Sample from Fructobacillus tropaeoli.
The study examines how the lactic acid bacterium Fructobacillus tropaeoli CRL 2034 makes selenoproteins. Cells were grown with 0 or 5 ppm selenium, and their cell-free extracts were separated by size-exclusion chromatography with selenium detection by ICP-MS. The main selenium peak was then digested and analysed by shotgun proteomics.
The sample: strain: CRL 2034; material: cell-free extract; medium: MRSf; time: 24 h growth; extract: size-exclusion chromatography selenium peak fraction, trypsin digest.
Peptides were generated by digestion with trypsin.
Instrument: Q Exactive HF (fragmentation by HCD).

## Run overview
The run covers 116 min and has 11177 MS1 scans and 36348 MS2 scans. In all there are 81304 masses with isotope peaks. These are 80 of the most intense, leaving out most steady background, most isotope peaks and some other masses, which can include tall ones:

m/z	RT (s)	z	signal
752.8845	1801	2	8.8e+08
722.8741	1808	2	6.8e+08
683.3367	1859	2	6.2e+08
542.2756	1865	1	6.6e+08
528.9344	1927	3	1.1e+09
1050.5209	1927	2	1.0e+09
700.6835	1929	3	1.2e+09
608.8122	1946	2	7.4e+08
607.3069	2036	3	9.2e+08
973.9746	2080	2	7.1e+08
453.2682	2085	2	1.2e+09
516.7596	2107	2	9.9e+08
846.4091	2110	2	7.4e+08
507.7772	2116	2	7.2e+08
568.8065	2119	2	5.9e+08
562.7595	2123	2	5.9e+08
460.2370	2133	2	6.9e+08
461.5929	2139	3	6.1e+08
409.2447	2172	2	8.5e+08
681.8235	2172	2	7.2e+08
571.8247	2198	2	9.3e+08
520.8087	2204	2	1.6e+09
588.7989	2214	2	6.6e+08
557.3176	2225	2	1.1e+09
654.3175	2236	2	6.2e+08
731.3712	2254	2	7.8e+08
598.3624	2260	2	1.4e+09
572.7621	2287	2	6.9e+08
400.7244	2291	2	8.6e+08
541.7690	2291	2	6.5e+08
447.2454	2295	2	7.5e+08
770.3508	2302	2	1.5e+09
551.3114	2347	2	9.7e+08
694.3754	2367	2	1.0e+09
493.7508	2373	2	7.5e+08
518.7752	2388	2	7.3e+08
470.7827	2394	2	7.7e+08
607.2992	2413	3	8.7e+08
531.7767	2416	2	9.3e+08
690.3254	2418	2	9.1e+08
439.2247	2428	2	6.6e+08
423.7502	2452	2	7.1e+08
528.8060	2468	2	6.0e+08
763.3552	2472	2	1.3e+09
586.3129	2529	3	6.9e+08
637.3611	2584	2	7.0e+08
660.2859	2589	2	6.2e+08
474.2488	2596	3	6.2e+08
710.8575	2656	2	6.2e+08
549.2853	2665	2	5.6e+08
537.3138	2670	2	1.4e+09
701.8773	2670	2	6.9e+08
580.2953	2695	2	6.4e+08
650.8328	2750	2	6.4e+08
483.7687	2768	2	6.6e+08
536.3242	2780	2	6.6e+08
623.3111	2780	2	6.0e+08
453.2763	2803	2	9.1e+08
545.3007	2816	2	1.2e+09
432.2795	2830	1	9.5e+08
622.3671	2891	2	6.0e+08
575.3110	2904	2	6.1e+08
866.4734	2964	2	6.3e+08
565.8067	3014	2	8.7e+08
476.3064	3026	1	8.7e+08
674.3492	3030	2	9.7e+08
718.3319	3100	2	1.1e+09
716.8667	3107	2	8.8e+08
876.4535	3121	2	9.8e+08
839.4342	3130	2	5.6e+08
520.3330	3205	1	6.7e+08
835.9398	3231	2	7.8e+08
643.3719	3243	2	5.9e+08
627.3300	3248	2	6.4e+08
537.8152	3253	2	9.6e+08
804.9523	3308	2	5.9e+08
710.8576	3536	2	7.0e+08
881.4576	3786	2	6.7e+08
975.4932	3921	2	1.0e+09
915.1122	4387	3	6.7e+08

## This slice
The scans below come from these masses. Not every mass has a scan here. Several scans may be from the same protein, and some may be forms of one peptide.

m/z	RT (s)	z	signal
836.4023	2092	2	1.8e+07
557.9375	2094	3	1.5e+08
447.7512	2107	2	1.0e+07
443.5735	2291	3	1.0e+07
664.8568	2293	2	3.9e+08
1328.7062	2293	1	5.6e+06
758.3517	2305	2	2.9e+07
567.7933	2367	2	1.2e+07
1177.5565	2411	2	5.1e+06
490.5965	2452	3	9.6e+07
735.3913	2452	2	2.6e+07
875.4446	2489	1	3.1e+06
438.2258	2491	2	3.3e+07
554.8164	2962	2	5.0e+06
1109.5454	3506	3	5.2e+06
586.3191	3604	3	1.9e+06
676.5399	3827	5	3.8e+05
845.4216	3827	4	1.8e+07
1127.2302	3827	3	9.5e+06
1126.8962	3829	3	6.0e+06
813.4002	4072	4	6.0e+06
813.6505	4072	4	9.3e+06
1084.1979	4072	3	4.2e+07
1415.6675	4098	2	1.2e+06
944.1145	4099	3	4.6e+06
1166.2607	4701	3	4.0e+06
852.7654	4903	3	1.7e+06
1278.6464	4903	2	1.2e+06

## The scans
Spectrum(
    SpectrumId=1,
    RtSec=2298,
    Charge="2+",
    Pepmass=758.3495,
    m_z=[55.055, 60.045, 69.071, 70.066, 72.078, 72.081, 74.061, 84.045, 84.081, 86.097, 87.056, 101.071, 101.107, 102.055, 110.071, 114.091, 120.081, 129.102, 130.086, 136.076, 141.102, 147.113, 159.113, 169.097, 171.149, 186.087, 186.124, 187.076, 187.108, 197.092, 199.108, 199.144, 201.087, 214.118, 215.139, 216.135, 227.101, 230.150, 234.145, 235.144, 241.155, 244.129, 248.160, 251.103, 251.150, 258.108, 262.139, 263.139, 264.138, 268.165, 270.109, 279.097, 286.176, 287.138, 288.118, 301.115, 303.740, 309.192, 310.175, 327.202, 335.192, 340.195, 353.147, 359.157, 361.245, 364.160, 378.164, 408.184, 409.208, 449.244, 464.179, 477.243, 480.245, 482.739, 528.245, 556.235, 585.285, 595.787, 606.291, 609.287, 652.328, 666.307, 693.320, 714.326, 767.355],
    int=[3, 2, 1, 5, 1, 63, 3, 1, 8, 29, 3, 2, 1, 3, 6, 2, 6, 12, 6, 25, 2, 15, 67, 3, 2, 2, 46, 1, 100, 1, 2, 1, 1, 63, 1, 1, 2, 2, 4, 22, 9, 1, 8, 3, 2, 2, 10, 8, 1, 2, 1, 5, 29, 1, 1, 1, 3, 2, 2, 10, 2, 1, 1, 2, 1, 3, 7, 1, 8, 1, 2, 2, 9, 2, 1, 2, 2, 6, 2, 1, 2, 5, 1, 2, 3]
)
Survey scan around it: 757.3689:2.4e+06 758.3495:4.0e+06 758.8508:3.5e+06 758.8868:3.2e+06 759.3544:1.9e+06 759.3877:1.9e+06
Explained peaks:
147.113: y1 +K
262.139: y2 +D
409.208: y3 +F
480.245: y4 +A
609.287: y5 +E
666.307: y6 +G
767.355: y7 +T
187.108: b2 +SV
286.176: b3 +V
449.244: b4 +Y
129.102: y1-H2O
130.086: y1-NH3
244.129: y2-H2O
169.097: b2-H2O
268.165: b3-H2O
60.045: a1
159.113: a2
171.149: internal VV-CO
186.087: internal GQ
199.144: internal VV
201.087: internal EA
235.144: internal VY-CO
251.103: internal YD-CO
258.108: internal GEA
263.139: internal VY
270.109: internal TGE-H2O
279.097: internal YD
288.118: internal TGE
301.115: internal DGQ
359.157: internal TGEA
378.164: internal VYD
464.179: internal YDGQ
72.081: immonium V
74.061: immonium T
84.045: immonium E-H2O
84.081: immonium K-NH3
101.071: immonium Q
101.107: immonium K
102.055: immonium E
120.081: immonium F
136.076: immonium Y
Peptide: SVVYDGQTGEAFDK (99%)
Source protein: DNA-directed RNA polymerase subunit beta (rpoB, A0A3F3HHE0)
Probable second peptide in the scan: NVIPEHLESYTSK, 2+, precursor 758.89. Ions: b2 214.118, y2 234.145, b3 327.202, y3 335.192, y5 585.285, y6 714.326

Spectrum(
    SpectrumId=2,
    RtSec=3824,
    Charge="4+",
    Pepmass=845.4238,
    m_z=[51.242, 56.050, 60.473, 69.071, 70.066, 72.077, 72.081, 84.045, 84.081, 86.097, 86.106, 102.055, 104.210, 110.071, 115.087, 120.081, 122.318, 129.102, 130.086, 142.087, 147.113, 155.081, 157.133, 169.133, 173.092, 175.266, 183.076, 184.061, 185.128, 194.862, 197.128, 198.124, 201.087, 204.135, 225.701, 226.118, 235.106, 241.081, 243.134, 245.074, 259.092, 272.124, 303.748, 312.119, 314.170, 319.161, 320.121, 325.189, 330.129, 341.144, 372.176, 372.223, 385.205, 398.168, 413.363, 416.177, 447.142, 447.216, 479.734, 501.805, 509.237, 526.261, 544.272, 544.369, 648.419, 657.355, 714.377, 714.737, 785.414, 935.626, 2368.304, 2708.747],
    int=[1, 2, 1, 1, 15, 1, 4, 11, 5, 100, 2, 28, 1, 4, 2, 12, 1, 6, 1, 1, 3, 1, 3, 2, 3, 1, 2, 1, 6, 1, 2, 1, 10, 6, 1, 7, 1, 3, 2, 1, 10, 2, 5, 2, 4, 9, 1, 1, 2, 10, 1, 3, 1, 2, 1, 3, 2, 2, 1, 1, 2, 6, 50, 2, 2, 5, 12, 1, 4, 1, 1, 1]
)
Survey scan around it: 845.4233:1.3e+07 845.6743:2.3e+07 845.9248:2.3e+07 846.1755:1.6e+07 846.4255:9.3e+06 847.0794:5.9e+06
Explained peaks:
147.113: y1 +K
204.135: y2 +G
319.161: y3 +D
447.216: y4 +Q
544.272: y5 +P
657.355: y6 +L
714.377: y7 +G
785.414: y8 +A
648.419: b6
501.805: b10++
129.102: y1-H2O
130.086: y1-NH3
526.261: y5-H2O
157.133: internal AL-CO
169.133: internal PV-CO
173.092: internal EA-CO
183.076: internal EA-H2O
185.128: internal AL
197.128: internal PV
198.124: internal PQ-CO
201.087: internal EA
226.118: internal PQ
241.081: internal EE-H2O
243.134: internal EI
245.074: internal DE
259.092: internal EE
272.124: internal AEA
312.119: internal EEA-H2O
314.170: internal EAL
320.121: internal FDG
330.129: internal EEA
341.144: internal PQD
372.176: internal EIE
385.205: internal EALA
398.168: internal PQDG
70.066: immonium P
72.081: immonium V
84.045: immonium E-H2O
84.081: immonium K-NH3
86.097: immonium L/I
102.055: immonium E
110.071: immonium H
120.081: immonium F
Peptide: KLGIHVASPVFDGASDDEIEEALAEAGLPQDGK (90%)
Source protein: DNA-directed RNA polymerase subunit beta (rpoB, A0A3F3HHE0)

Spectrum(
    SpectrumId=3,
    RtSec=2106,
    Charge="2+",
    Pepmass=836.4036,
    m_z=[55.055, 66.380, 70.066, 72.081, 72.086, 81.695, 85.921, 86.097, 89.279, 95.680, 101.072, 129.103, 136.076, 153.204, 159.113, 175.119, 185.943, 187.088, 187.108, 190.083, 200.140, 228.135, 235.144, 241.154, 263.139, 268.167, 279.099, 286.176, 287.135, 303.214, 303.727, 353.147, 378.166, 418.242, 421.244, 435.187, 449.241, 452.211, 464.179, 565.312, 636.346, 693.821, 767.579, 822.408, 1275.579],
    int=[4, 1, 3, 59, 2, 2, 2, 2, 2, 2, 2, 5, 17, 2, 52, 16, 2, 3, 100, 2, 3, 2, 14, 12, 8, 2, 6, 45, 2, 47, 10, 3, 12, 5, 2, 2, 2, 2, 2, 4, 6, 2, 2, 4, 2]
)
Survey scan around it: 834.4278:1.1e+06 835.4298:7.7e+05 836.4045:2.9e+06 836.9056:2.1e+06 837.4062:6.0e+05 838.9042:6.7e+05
Relative to scan 1, the neutral mass is about 156.11 Da heavier. Shared peaks include that scan's b2, b3 and b4. Shifted by that mass: that scan's y1 to 303.214 (y2 here), y2 to 418.242 (y3 here), y3 to 565.312 (y4 here), y4 to 636.346 (y5 here), y6 to 822.408 (y7 here).
Explained peaks:
175.119: y1 +R
303.214: y2 +K
418.242: y3 +D
565.312: y4 +F
636.346: y5 +A
822.408: y7 +GE
693.821: y12++
187.108: b2 +SV
286.176: b3 +V
449.241: b4 +Y
268.167: b3-H2O
159.113: a2
421.244: a4
235.144: internal VY-CO
263.139: internal VY
279.099: internal YD
287.135: internal GQT
378.166: internal VYD
435.187: internal VYDG
464.179: internal YDGQ
72.081: immonium V
101.072: immonium Q
136.076: immonium Y
Peptide: SVVYDGQTGEAFDKR (99%)
Source protein: DNA-directed RNA polymerase subunit beta (rpoB, A0A3F3HHE0)

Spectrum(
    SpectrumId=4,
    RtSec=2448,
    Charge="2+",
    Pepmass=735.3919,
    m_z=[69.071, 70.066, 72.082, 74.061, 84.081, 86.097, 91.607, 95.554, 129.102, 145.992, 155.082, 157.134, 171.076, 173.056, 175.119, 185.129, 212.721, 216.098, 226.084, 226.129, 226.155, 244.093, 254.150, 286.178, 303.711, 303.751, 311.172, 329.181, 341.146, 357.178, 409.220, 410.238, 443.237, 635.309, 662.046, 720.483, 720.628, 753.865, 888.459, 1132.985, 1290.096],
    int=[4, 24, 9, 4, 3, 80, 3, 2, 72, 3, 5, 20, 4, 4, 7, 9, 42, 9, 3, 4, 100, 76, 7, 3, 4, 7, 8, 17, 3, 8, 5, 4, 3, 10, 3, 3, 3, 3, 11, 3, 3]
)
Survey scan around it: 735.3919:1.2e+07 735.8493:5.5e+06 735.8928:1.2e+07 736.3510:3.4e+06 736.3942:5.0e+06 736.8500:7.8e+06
Explained peaks:
175.119: y1 +R
409.220: y3 +SF
635.309: y5 +PE
888.459: y8 +PGV
173.056: b2 +GD
244.093: b3 +A
357.178: b4 +I
226.084: b3-H2O
216.098: a3
329.181: a4
155.082: internal PG
157.134: internal AI-CO
185.129: internal AI
226.155: internal PK
254.150: internal PGV
70.066: immonium P
72.082: immonium V
84.081: immonium K-NH3
86.097: immonium L/I
Peptide: GDAIPKPGVPESFR (99%)
Source protein: DNA-directed RNA polymerase subunit beta (rpoB, A0A3F3HHE0)

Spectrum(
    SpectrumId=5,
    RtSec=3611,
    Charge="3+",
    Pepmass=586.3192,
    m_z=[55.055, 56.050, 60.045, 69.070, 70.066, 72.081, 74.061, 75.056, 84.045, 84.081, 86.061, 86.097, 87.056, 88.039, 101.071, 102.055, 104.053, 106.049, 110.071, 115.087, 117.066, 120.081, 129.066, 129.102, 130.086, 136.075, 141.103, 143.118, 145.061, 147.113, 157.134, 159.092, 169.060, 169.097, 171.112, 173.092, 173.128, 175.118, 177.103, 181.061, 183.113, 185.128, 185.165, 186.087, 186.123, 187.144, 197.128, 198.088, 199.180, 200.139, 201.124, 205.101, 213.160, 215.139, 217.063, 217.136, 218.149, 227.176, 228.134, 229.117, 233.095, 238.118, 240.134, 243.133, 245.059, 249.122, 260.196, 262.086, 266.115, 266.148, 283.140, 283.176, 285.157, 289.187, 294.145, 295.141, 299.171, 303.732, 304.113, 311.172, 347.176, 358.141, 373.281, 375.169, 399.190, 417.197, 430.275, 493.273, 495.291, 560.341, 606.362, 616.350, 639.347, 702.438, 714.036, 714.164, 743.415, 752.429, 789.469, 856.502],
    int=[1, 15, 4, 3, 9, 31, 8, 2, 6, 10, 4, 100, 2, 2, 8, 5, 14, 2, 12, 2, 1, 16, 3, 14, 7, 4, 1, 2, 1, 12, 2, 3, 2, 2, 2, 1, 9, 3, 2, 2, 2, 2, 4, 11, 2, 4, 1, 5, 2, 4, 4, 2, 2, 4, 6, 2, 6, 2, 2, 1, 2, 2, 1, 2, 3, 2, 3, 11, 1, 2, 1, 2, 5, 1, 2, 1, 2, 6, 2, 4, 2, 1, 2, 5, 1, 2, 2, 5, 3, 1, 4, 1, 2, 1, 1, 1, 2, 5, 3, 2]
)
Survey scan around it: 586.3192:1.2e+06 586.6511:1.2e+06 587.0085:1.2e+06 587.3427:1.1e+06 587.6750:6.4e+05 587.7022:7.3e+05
Explained peaks:
147.113: y1 +K
74.061: y1++
218.149: y2 +A
289.187: y3 +A
493.273: y5 +GF
606.362: y6 +L
743.415: y7 +H
856.502: y8 +L
262.086: b2 +M(ox)N
375.169: b3 +I
129.102: y1-H2O
130.086: y1-NH3
200.139: y2-H2O
201.124: y2-NH3
198.088: b2-CH4SO
245.059: b2-NH3
311.172: b3-CH4SO
358.141: b3-NH3
347.176: a3
143.118: internal IG-CO
171.112: internal IG
185.165: internal VL-CO
186.087: internal GQ
213.160: internal VL
215.139: internal LE-CO
228.134: internal NI
243.133: internal LE
285.157: internal NIG
299.171: internal IGQ
72.081: immonium V
84.045: immonium E-H2O
84.081: immonium K-NH3
86.097: immonium L/I
87.056: immonium N
101.071: immonium Q
102.055: immonium E
104.053: immonium M
110.071: immonium H
120.081: immonium F
Peptide: M(ox)NIGQVLELHLGFAAK (99%)
Source protein: DNA-directed RNA polymerase subunit beta (rpoB, A0A3F3HHE0)

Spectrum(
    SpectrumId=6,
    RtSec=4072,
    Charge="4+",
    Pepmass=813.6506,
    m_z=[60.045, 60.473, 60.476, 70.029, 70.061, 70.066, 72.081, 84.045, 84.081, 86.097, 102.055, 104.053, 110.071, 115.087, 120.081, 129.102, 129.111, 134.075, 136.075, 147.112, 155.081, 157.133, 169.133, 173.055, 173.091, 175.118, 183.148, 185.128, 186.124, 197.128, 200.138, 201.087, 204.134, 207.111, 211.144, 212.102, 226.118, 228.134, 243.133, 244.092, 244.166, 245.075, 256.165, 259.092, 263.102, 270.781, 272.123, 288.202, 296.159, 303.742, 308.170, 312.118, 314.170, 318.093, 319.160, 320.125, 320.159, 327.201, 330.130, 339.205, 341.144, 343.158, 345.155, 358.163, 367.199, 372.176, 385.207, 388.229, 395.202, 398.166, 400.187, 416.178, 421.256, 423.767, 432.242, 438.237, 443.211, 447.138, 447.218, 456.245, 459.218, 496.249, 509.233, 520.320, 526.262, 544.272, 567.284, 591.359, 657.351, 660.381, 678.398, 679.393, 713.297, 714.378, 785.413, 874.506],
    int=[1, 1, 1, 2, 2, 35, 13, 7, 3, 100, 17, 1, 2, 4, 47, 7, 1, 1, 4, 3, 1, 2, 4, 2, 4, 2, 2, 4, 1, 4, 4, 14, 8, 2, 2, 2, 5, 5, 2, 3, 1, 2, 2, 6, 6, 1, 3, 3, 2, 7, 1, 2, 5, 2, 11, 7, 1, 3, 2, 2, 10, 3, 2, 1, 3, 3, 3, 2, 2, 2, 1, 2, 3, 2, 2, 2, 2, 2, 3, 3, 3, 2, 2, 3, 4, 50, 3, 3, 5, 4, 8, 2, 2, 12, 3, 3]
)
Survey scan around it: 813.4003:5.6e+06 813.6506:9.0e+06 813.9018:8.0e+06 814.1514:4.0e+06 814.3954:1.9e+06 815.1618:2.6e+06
Explained peaks:
147.112: y1 +K
204.134: y2 +G
319.160: y3 +D
447.218: y4 +Q
544.272: y5 +P
657.351: y6 +L
714.378: y7 +G
785.413: y8 +A
421.256: b4
520.320: b5 +V
591.359: b6 +A
678.398: b7 +S
388.229: b8++ +P
874.506: b9 +V
129.102: y1-H2O
186.124: y2-H2O
526.262: y5-H2O
660.381: b7-H2O
157.133: internal AL-CO
169.133: internal PV-CO
173.055: internal DG
173.091: internal EA-CO
183.148: internal LP-CO
185.128: internal AL
197.128: internal PV
201.087: internal EA
211.144: internal LP
226.118: internal PQ
243.133: internal EI
244.092: internal QD
245.075: internal DE
256.165: internal ALA
259.092: internal EE
263.102: internal FD
272.123: internal AEA
296.159: internal EAL-H2O
308.170: internal GIH
312.118: internal EEA-H2O
314.170: internal EAL
318.093: internal SDD
320.125: internal FDG
330.130: internal EEA
339.205: internal LPQ
341.144: internal PQD
372.176: internal EIE
385.207: internal EALA
395.202: internal HVAS
398.166: internal PQDG
443.211: internal IEEA
447.138: internal SDDE
60.045: immonium S
70.066: immonium P
72.081: immonium V
84.045: immonium E-H2O
84.081: immonium K-NH3
86.097: immonium L/I
102.055: immonium E
110.071: immonium H
120.081: immonium F
Peptide: LGIHVASPVFDGASDDEIEEALAEAGLPQDGK via the M+1 peak (90%)
Source protein: DNA-directed RNA polymerase subunit beta (rpoB, A0A3F3HHE0)

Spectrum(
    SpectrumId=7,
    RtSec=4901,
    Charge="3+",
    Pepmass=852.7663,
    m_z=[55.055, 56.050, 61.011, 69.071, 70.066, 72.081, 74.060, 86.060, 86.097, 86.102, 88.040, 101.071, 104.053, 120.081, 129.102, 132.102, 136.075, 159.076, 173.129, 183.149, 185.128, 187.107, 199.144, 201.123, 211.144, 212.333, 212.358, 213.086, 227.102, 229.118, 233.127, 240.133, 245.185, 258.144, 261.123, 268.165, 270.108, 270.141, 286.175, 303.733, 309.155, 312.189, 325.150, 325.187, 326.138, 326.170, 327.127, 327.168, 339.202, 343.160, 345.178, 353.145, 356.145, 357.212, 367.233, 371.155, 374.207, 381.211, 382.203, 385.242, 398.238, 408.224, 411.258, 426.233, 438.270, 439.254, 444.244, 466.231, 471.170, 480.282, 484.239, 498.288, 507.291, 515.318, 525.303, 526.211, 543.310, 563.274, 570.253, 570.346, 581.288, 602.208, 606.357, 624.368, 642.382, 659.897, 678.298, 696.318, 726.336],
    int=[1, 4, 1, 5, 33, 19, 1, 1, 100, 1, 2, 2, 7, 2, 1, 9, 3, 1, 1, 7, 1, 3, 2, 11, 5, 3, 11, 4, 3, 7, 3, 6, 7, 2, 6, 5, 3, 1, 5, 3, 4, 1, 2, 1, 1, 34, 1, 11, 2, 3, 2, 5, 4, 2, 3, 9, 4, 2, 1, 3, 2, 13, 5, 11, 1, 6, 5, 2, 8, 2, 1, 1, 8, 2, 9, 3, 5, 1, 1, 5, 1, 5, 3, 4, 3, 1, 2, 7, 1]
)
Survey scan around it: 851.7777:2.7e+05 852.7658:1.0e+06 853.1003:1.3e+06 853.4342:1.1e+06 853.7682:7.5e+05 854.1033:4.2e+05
Explained peaks:
132.102: y1 +L
245.185: y2 +I
570.346: y5 +PID
159.076: b2 +GT
258.144: b3 +V
345.178: b4 +S
444.244: b5 +V
543.310: b6 +V
642.382: b7 +V
240.133: b3-H2O
327.168: b4-H2O
426.233: b5-H2O
525.303: b6-H2O
624.368: b7-H2O
515.318: a6
173.129: internal TV-CO
183.149: internal LP-CO
187.107: internal VS
199.144: internal VV
201.123: internal TV
211.144: internal LP
213.086: internal PD
227.102: internal PE
229.118: internal ID
233.127: internal PY-CO
261.123: internal PY
268.165: internal VSV-H2O
270.108: internal PDG
286.175: internal VSV
312.189: internal TPI
326.170: internal VPE
356.145: internal PEE
371.155: internal PDGT
374.207: internal PYL
385.242: internal VSVV
439.254: internal PIDI
471.170: internal PEED
581.288: internal PDGTPI
602.208: internal PEEDM
70.066: immonium P
72.081: immonium V
74.060: immonium T
86.097: immonium L/I
88.040: immonium D
104.053: immonium M
136.075: immonium Y
Peptide: GTVSVVVPEEDMPYLPDGTPIDIL (90%)
Source protein: DNA-directed RNA polymerase subunit beta (rpoB, A0A3F3HHE0)

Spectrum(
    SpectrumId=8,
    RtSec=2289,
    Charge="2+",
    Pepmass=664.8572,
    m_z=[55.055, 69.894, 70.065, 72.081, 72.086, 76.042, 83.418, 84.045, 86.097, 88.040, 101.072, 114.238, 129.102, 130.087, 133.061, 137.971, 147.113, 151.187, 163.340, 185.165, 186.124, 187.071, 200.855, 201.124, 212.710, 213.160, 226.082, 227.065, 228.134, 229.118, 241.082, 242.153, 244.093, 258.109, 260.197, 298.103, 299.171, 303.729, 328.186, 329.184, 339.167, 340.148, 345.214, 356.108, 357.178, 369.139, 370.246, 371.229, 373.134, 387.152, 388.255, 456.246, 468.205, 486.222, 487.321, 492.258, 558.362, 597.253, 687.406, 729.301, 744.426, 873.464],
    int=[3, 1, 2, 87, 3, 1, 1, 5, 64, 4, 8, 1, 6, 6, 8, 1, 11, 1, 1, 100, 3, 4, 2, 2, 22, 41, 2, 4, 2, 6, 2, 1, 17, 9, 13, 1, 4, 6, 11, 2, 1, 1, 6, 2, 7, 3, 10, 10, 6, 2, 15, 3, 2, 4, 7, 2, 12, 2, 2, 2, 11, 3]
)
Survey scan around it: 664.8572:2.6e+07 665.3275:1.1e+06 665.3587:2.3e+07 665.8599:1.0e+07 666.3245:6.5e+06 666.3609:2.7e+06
Explained peaks:
147.113: y1 +K
260.197: y2 +L
388.255: y3 +Q
487.321: y4 +V
558.362: y5 +A
687.406: y6 +E
744.426: y7 +G
873.464: y8 +E
213.160: b2 +VL
328.186: b3 +D
456.246: b4 +Q
129.102: y1-H2O
130.087: y1-NH3
370.246: y3-H2O
371.229: y3-NH3
492.258: y9-H2O++
185.165: a2
187.071: internal EG
201.124: internal LD-CO
228.134: internal VQ
229.118: internal LD
244.093: internal DQ
258.109: internal QE
299.171: internal AVQ
357.178: internal LDQ
373.134: internal DQE
387.152: internal EGEA
486.222: internal LDQE
72.081: immonium V
84.045: immonium E-H2O
86.097: immonium L/I
88.040: immonium D
101.072: immonium Q
Peptide: VLDQEGEAVQLK (99%)
Source protein: DNA-directed RNA polymerase subunit beta (rpoB, A0A3F3HHE0)

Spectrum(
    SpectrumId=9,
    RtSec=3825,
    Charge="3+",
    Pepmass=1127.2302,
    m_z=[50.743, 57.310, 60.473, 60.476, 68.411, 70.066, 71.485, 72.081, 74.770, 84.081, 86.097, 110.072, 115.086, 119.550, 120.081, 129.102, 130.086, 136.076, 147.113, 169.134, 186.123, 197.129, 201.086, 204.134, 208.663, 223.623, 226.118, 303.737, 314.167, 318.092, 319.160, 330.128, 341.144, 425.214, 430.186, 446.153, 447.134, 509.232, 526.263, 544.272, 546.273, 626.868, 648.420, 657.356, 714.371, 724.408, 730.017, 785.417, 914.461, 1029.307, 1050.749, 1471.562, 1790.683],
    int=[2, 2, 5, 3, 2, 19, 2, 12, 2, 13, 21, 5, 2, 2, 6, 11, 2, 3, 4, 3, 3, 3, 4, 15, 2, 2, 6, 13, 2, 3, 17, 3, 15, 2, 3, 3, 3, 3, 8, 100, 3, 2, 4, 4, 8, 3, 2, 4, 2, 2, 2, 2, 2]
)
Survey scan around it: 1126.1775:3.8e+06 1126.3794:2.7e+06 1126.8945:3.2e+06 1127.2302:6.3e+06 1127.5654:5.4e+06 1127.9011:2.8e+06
Explained peaks:
147.113: y1 +K
204.134: y2 +G
319.160: y3 +D
544.272: y5 +PQ
657.356: y6 +L
714.371: y7 +G
785.417: y8 +A
914.461: y9 +E
648.420: b6
129.102: y1-H2O
130.086: y1-NH3
186.123: y2-H2O
526.263: y5-H2O
169.134: internal PV-CO
197.129: internal PV
201.086: internal EA
226.118: internal PQ
318.092: internal SDD
330.128: internal EEA
341.144: internal PQD
447.134: internal SDDE
70.066: immonium P
72.081: immonium V
84.081: immonium K-NH3
86.097: immonium L/I
110.072: immonium H
120.081: immonium F
Peptide: KLGIHVASPVFDGASDDEIEEALAEAGLPQDGK via the M+1 peak (90%)
Source protein: DNA-directed RNA polymerase subunit beta (rpoB, A0A3F3HHE0)

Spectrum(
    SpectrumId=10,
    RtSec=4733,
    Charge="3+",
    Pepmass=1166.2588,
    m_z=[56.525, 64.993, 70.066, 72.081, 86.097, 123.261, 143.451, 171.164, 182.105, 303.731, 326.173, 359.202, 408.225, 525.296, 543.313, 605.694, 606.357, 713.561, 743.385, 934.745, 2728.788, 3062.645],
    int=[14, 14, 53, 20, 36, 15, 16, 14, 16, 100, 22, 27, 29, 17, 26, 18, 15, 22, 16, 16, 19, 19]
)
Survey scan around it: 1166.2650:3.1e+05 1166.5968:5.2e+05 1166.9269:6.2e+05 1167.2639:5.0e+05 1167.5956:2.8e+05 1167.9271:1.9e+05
Explained peaks:
359.202: y3 +PSR
743.385: y7
543.313: b6
525.296: b6-H2O
326.173: internal VPE
70.066: immonium P
72.081: immonium V
86.097: immonium L/I
Peptide: GTVSVVVPEEDM(ox)PYLPDGTPIDILLSPMGVPSR (60%)
Source protein: DNA-directed RNA polymerase subunit beta (rpoB, A0A3F3HHE0), if the peptide is right

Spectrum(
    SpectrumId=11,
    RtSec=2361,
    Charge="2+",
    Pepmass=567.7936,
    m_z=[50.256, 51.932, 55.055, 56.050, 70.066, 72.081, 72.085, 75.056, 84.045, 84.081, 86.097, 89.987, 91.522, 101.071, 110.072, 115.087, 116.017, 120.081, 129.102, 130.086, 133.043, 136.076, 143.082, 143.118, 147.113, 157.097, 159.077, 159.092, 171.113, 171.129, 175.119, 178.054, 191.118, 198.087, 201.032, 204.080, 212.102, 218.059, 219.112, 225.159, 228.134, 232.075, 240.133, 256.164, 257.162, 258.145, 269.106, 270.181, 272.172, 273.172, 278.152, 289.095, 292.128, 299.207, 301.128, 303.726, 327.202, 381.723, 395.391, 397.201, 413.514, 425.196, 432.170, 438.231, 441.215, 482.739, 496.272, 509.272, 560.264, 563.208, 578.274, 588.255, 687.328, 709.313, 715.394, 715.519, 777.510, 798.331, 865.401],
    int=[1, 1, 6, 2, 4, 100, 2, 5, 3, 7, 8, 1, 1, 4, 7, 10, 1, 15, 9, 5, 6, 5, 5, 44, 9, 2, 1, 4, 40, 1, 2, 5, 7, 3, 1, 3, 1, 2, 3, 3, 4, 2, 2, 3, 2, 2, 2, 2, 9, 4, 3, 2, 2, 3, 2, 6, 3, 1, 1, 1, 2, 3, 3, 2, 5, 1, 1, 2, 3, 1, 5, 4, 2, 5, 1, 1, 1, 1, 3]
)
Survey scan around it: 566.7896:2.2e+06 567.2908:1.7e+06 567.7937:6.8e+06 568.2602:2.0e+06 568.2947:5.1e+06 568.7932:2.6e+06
Explained peaks:
147.113: y1 +K
278.152: y2 +M
441.215: y3 +Y
578.274: y4 +H
709.313: y5 +M
865.401: y7 +GV
482.739: y8++ +V
171.113: b2 +VA
270.181: b3 +V
327.202: b4 +G
129.102: y1-H2O
130.086: y1-NH3
560.264: y4-H2O
143.118: a2
299.207: a4
157.097: internal VG
228.134: internal AVG
256.164: internal VGV
269.106: internal MH
301.128: internal HY
425.196: internal GVMH
432.170: internal MHY
563.208: internal MHYM
72.081: immonium V
84.081: immonium K-NH3
110.072: immonium H
136.076: immonium Y
Peptide: VAVGVMHYMK (99%)
Source protein: DNA-directed RNA polymerase subunit beta (rpoB, A0A3F3HHE0)

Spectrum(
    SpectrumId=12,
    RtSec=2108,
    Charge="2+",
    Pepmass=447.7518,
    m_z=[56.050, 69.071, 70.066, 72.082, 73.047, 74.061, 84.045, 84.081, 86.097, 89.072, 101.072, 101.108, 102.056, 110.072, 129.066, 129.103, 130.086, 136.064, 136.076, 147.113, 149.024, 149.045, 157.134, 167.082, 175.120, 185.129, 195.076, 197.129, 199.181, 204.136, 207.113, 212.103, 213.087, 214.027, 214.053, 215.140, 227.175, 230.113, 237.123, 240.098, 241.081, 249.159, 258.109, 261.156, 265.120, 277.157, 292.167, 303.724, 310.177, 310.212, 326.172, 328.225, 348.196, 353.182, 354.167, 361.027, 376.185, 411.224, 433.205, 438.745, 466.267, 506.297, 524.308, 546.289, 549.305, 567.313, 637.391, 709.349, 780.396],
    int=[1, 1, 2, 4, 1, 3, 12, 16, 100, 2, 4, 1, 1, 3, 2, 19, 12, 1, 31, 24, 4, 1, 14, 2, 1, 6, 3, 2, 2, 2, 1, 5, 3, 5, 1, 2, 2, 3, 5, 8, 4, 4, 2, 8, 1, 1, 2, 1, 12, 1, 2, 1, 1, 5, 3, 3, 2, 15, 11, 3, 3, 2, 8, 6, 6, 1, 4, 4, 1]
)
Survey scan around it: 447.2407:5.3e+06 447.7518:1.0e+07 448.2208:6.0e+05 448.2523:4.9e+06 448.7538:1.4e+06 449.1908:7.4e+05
Explained peaks:
147.113: y1 +K
310.177: y2 +Y
411.224: y3 +T
524.308: y4 +L
637.391: y5 +I
258.109: b2 +QE
129.103: y1-H2O
130.086: y1-NH3
292.167: y2-H2O
506.297: y4-H2O
240.098: b2-H2O
241.081: b2-NH3
353.182: b3-H2O
354.167: b3-NH3
466.267: b4-H2O
567.313: b5-H2O
101.072: a1
230.113: a2
438.745: p-H2O++
197.129: internal LT-H2O
199.181: internal IL-CO
215.140: internal LT
227.175: internal IL
237.123: internal TY-CO
265.120: internal TY
310.212: internal ILT-H2O
328.225: internal ILT
74.061: immonium T
84.045: immonium E-H2O
84.081: immonium K-NH3
86.097: immonium L/I
101.108: immonium K
102.056: immonium E
136.076: immonium Y
Peptide: QEILTYK (99%)
Source protein: DNA-directed RNA polymerase subunit beta (rpoB, A0A3F3HHE0)

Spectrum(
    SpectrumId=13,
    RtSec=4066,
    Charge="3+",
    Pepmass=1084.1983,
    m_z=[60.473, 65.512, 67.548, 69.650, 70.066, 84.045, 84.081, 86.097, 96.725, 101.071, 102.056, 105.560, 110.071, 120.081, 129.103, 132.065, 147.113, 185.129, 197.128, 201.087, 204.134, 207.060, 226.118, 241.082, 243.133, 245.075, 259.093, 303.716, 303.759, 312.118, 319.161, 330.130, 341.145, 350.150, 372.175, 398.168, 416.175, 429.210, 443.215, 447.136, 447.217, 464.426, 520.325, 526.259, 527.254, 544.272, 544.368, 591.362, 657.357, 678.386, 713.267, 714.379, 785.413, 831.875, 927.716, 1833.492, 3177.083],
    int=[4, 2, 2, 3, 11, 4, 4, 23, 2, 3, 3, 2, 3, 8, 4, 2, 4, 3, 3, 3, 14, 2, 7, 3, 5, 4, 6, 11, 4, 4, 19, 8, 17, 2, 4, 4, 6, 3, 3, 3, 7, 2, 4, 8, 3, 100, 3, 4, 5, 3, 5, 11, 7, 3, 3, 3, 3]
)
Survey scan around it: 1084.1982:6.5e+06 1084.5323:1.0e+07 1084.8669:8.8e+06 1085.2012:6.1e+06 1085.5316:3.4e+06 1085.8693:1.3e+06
Compared with scan 2, this peptide measures about 128.09 Da lighter. Recurring here: that scan's y1, y2, y3, y4, y5, y6, y7 and y8. Shifted by that mass: that scan's b6 to 520.325 (b5 here).
Explained peaks:
147.113: y1 +K
204.134: y2 +G
319.161: y3 +D
447.217: y4 +Q
544.272: y5 +P
657.357: y6 +L
714.379: y7 +G
785.413: y8 +A
520.325: b5
591.362: b6 +A
678.386: b7 +S
129.103: y1-H2O
429.210: y4-H2O
526.259: y5-H2O
185.129: internal AL
197.128: internal PV
201.087: internal EA
226.118: internal PQ
241.082: internal EE-H2O
243.133: internal EI
245.075: internal DE
259.093: internal EE
312.118: internal EEA-H2O
330.130: internal EEA
341.145: internal PQD
372.175: internal EIE
398.168: internal PQDG
443.215: internal IEEA
447.136: internal SDDE
70.066: immonium P
84.045: immonium E-H2O
84.081: immonium K-NH3
86.097: immonium L/I
101.071: immonium Q
102.056: immonium E
110.071: immonium H
120.081: immonium F
Peptide: LGIHVASPVFDGASDDEIEEALAEAGLPQDGK (90%)
Source protein: DNA-directed RNA polymerase subunit beta (rpoB, A0A3F3HHE0)

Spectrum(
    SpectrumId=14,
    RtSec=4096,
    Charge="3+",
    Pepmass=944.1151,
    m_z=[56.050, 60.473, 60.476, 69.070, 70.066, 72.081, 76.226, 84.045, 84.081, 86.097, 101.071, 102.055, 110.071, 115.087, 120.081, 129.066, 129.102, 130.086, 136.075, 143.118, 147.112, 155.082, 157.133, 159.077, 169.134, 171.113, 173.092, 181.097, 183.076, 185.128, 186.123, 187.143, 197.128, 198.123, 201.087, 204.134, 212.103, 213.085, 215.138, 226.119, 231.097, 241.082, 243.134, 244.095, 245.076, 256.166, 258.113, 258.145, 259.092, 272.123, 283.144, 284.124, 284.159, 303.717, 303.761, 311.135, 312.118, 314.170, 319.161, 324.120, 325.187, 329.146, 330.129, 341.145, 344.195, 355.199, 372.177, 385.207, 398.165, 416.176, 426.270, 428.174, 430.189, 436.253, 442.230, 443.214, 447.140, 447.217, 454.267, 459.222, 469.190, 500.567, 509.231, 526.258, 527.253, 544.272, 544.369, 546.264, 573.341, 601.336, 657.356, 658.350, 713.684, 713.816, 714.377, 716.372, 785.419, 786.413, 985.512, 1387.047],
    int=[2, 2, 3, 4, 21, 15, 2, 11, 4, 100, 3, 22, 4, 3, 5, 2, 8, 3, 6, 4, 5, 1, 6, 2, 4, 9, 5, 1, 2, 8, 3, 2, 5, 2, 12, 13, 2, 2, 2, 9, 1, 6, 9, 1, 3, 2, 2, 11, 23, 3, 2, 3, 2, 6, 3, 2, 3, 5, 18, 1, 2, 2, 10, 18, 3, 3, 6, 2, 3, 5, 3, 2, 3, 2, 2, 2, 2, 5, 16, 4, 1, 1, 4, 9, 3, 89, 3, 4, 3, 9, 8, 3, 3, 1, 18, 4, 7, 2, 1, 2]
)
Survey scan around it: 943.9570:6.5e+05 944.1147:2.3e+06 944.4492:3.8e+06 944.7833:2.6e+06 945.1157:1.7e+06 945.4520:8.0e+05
Relative to scan 13, the neutral mass is about 420.25 Da lighter. Recurring here: scan 13's y1, y2, y3, y4, y5, y6, y7 and y8. Moved by the same mass: that scan's b6 to 171.113 (b2 here), b7 to 258.145 (b3 here).
Explained peaks:
147.112: y1 +K
204.134: y2 +G
319.161: y3 +D
447.217: y4 +Q
544.272: y5 +P
657.356: y6 +L
714.377: y7 +G
785.419: y8 +A
171.113: b2 +VA
258.145: b3 +S
355.199: b4 +P
454.267: b5 +V
601.336: b6 +F
716.372: b7 +D
129.102: y1-H2O
130.086: y1-NH3
186.123: y2-H2O
430.189: y4-NH3
526.258: y5-H2O
527.253: y5-NH3
436.253: b5-H2O
143.118: a2
426.270: a5
573.341: a6
129.066: internal GA
157.133: internal AL-CO
159.077: internal AS
169.134: internal PV-CO
173.092: internal EA-CO
183.076: internal EA-H2O
185.128: internal AL
197.128: internal PV
198.123: internal PQ-CO
201.087: internal EA
215.138: internal EI-CO
226.119: internal PQ
231.097: internal EE-CO
241.082: internal EE-H2O
243.134: internal EI
244.095: internal QD
245.076: internal DE
256.166: internal ALA
259.092: internal EE
272.123: internal AEA
284.159: internal SPV
312.118: internal EEA-H2O
314.170: internal EAL
329.146: internal AEAG
330.129: internal EEA
341.145: internal PQD
344.195: internal PVF
372.177: internal EIE
385.207: internal EALA
398.165: internal PQDG
443.214: internal IEEA
459.222: internal PVFD
70.066: immonium P
72.081: immonium V
84.045: immonium E-H2O
84.081: immonium K-NH3
86.097: immonium L/I
101.071: immonium Q
102.055: immonium E
120.081: immonium F
Peptide: VASPVFDGASDDEIEEALAEAGLPQDGK (99%)
Source protein: DNA-directed RNA polymerase subunit beta (rpoB, A0A3F3HHE0)

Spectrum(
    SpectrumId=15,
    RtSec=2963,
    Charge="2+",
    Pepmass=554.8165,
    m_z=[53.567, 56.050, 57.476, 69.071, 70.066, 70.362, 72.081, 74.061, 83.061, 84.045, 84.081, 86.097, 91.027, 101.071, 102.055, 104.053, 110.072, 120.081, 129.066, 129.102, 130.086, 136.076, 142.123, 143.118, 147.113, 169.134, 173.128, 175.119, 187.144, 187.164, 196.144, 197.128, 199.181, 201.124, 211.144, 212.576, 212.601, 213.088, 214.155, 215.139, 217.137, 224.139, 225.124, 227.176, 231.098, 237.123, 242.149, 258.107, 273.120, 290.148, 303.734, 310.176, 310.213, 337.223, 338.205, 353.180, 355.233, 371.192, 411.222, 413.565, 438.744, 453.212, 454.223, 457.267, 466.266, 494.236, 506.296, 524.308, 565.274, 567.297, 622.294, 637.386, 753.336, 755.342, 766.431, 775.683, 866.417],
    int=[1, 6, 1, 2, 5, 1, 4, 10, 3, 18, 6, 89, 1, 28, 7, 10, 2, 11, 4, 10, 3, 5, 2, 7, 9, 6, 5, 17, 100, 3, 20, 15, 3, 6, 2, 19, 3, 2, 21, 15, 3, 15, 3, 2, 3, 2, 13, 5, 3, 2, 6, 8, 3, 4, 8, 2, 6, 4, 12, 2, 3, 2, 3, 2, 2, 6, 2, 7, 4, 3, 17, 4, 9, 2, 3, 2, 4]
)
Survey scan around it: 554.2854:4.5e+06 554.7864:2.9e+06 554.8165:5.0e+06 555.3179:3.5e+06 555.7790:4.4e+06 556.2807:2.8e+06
Against scan 12, the neutral mass is about 214.13 Da heavier. Recurring here: that scan's y1, y2, y3, y4 and y5.
Explained peaks:
147.113: y1 +K
310.176: y2 +Y
411.222: y3 +T
524.308: y4 +L
637.386: y5 +I
766.431: y6 +E
215.139: b2 +TL
129.102: y1-H2O
130.086: y1-NH3
506.296: y4-H2O
438.744: y7-H2O++
197.128: b2-H2O
74.061: a1
187.144: a2
199.181: internal IL-CO
214.155: internal LQ-CO
227.176: internal IL
242.149: internal LQ
258.107: internal QE
353.180: internal LQE-H2O
371.192: internal LQE
457.267: internal EILT
84.045: immonium E-H2O
84.081: immonium K-NH3
86.097: immonium L/I
101.071: immonium Q
102.055: immonium E
136.076: immonium Y
Peptide: TLQEILTYK (99%)
Source protein: DNA-directed RNA polymerase subunit beta (rpoB, A0A3F3HHE0)

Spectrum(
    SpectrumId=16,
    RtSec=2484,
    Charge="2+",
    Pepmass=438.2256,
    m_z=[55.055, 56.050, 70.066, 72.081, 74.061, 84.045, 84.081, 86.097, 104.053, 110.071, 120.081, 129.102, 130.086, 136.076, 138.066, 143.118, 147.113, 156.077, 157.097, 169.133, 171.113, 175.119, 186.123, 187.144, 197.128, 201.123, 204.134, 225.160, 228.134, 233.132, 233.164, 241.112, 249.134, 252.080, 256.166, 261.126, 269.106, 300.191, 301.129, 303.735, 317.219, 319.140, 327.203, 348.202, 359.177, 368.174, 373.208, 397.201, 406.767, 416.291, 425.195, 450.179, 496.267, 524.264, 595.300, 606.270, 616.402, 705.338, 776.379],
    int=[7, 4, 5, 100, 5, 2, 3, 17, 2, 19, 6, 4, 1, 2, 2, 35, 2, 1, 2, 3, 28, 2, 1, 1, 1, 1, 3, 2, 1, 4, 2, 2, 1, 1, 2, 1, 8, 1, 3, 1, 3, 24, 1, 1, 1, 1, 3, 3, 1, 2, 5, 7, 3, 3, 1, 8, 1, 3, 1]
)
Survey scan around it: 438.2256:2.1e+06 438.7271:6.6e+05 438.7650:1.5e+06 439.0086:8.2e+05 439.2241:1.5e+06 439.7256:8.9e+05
Compared with scan 11, the neutral mass is about 259.14 Da lighter. Recurring here: scan 11's b2 and b4. Moved by the same mass: scan 11's y4 to 319.140 (y2 here), y5 to 450.179 (y3 here), y7 to 606.270 (y5 here).
Explained peaks:
319.140: y2 +HY
450.179: y3 +M
606.270: y5 +GV
705.338: y6 +V
776.379: y7 +A
171.113: b2 +VA
327.203: b4 +VG
301.129: y2-H2O
143.118: a2
129.102: internal VG-CO
157.097: internal VG
228.134: internal AVG
241.112: internal MH-CO
256.166: internal VGV
269.106: internal MH
368.174: internal VMH
425.195: internal GVMH
72.081: immonium V
104.053: immonium M
110.071: immonium H
136.076: immonium Y
Peptide: VAVGVMHY (99%)
Source protein: DNA-directed RNA polymerase subunit beta (rpoB, A0A3F3HHE0)

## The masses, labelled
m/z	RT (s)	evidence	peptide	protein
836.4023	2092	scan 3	SVVYDGQTGEAFDKR	rpoB
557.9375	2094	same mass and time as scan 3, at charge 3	SVVYDGQTGEAFDKR	rpoB
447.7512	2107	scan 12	QEILTYK	rpoB
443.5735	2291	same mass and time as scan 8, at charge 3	VLDQEGEAVQLK	rpoB
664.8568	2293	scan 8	VLDQEGEAVQLK	rpoB
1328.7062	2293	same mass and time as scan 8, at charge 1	VLDQEGEAVQLK	rpoB
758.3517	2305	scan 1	SVVYDGQTGEAFDK	rpoB
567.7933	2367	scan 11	VAVGVMHYMK	rpoB
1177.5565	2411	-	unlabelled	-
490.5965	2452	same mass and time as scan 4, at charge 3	GDAIPKPGVPESFR	rpoB
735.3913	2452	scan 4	GDAIPKPGVPESFR	rpoB
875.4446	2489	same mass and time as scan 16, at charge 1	VAVGVMHY	rpoB
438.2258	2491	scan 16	VAVGVMHY	rpoB
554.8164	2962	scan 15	TLQEILTYK	rpoB
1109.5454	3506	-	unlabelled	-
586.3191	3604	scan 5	M(ox)NIGQVLELHLGFAAK	rpoB
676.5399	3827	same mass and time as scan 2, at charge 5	KLGIHVASPVFDGASDDEIEEALAEAGLPQDGK	rpoB
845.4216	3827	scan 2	KLGIHVASPVFDGASDDEIEEALAEAGLPQDGK	rpoB
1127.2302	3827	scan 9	KLGIHVASPVFDGASDDEIEEALAEAGLPQDGK via the M+1 peak	rpoB
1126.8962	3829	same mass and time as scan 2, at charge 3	KLGIHVASPVFDGASDDEIEEALAEAGLPQDGK	rpoB
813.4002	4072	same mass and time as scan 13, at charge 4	LGIHVASPVFDGASDDEIEEALAEAGLPQDGK	rpoB
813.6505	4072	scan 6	LGIHVASPVFDGASDDEIEEALAEAGLPQDGK via the M+1 peak	rpoB
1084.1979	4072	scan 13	LGIHVASPVFDGASDDEIEEALAEAGLPQDGK	rpoB
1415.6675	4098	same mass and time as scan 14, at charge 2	VASPVFDGASDDEIEEALAEAGLPQDGK	rpoB
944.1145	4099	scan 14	VASPVFDGASDDEIEEALAEAGLPQDGK	rpoB
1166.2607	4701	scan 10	GTVSVVVPEEDM(ox)PYLPDGTPIDILLSPMGVPSR (uncertain)	rpoB, if the peptide is right
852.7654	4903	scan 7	GTVSVVVPEEDMPYLPDGTPIDIL	rpoB
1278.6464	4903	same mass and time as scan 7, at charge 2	GTVSVVVPEEDMPYLPDGTPIDIL	rpoB

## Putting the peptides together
- Scans 1, 2, 3, 4, 5, 6, 7, 8, 9, 11, 12, 13, 14, 15 and 16: 13 peptides of DNA-directed RNA polymerase subunit beta (rpoB, A0A3F3HHE0). These scans cover residues 931-954, 964-1037, 1089-1097, 1114-1127 and 1142-1153 of its 1205 residues. Scan 10 may belong here too.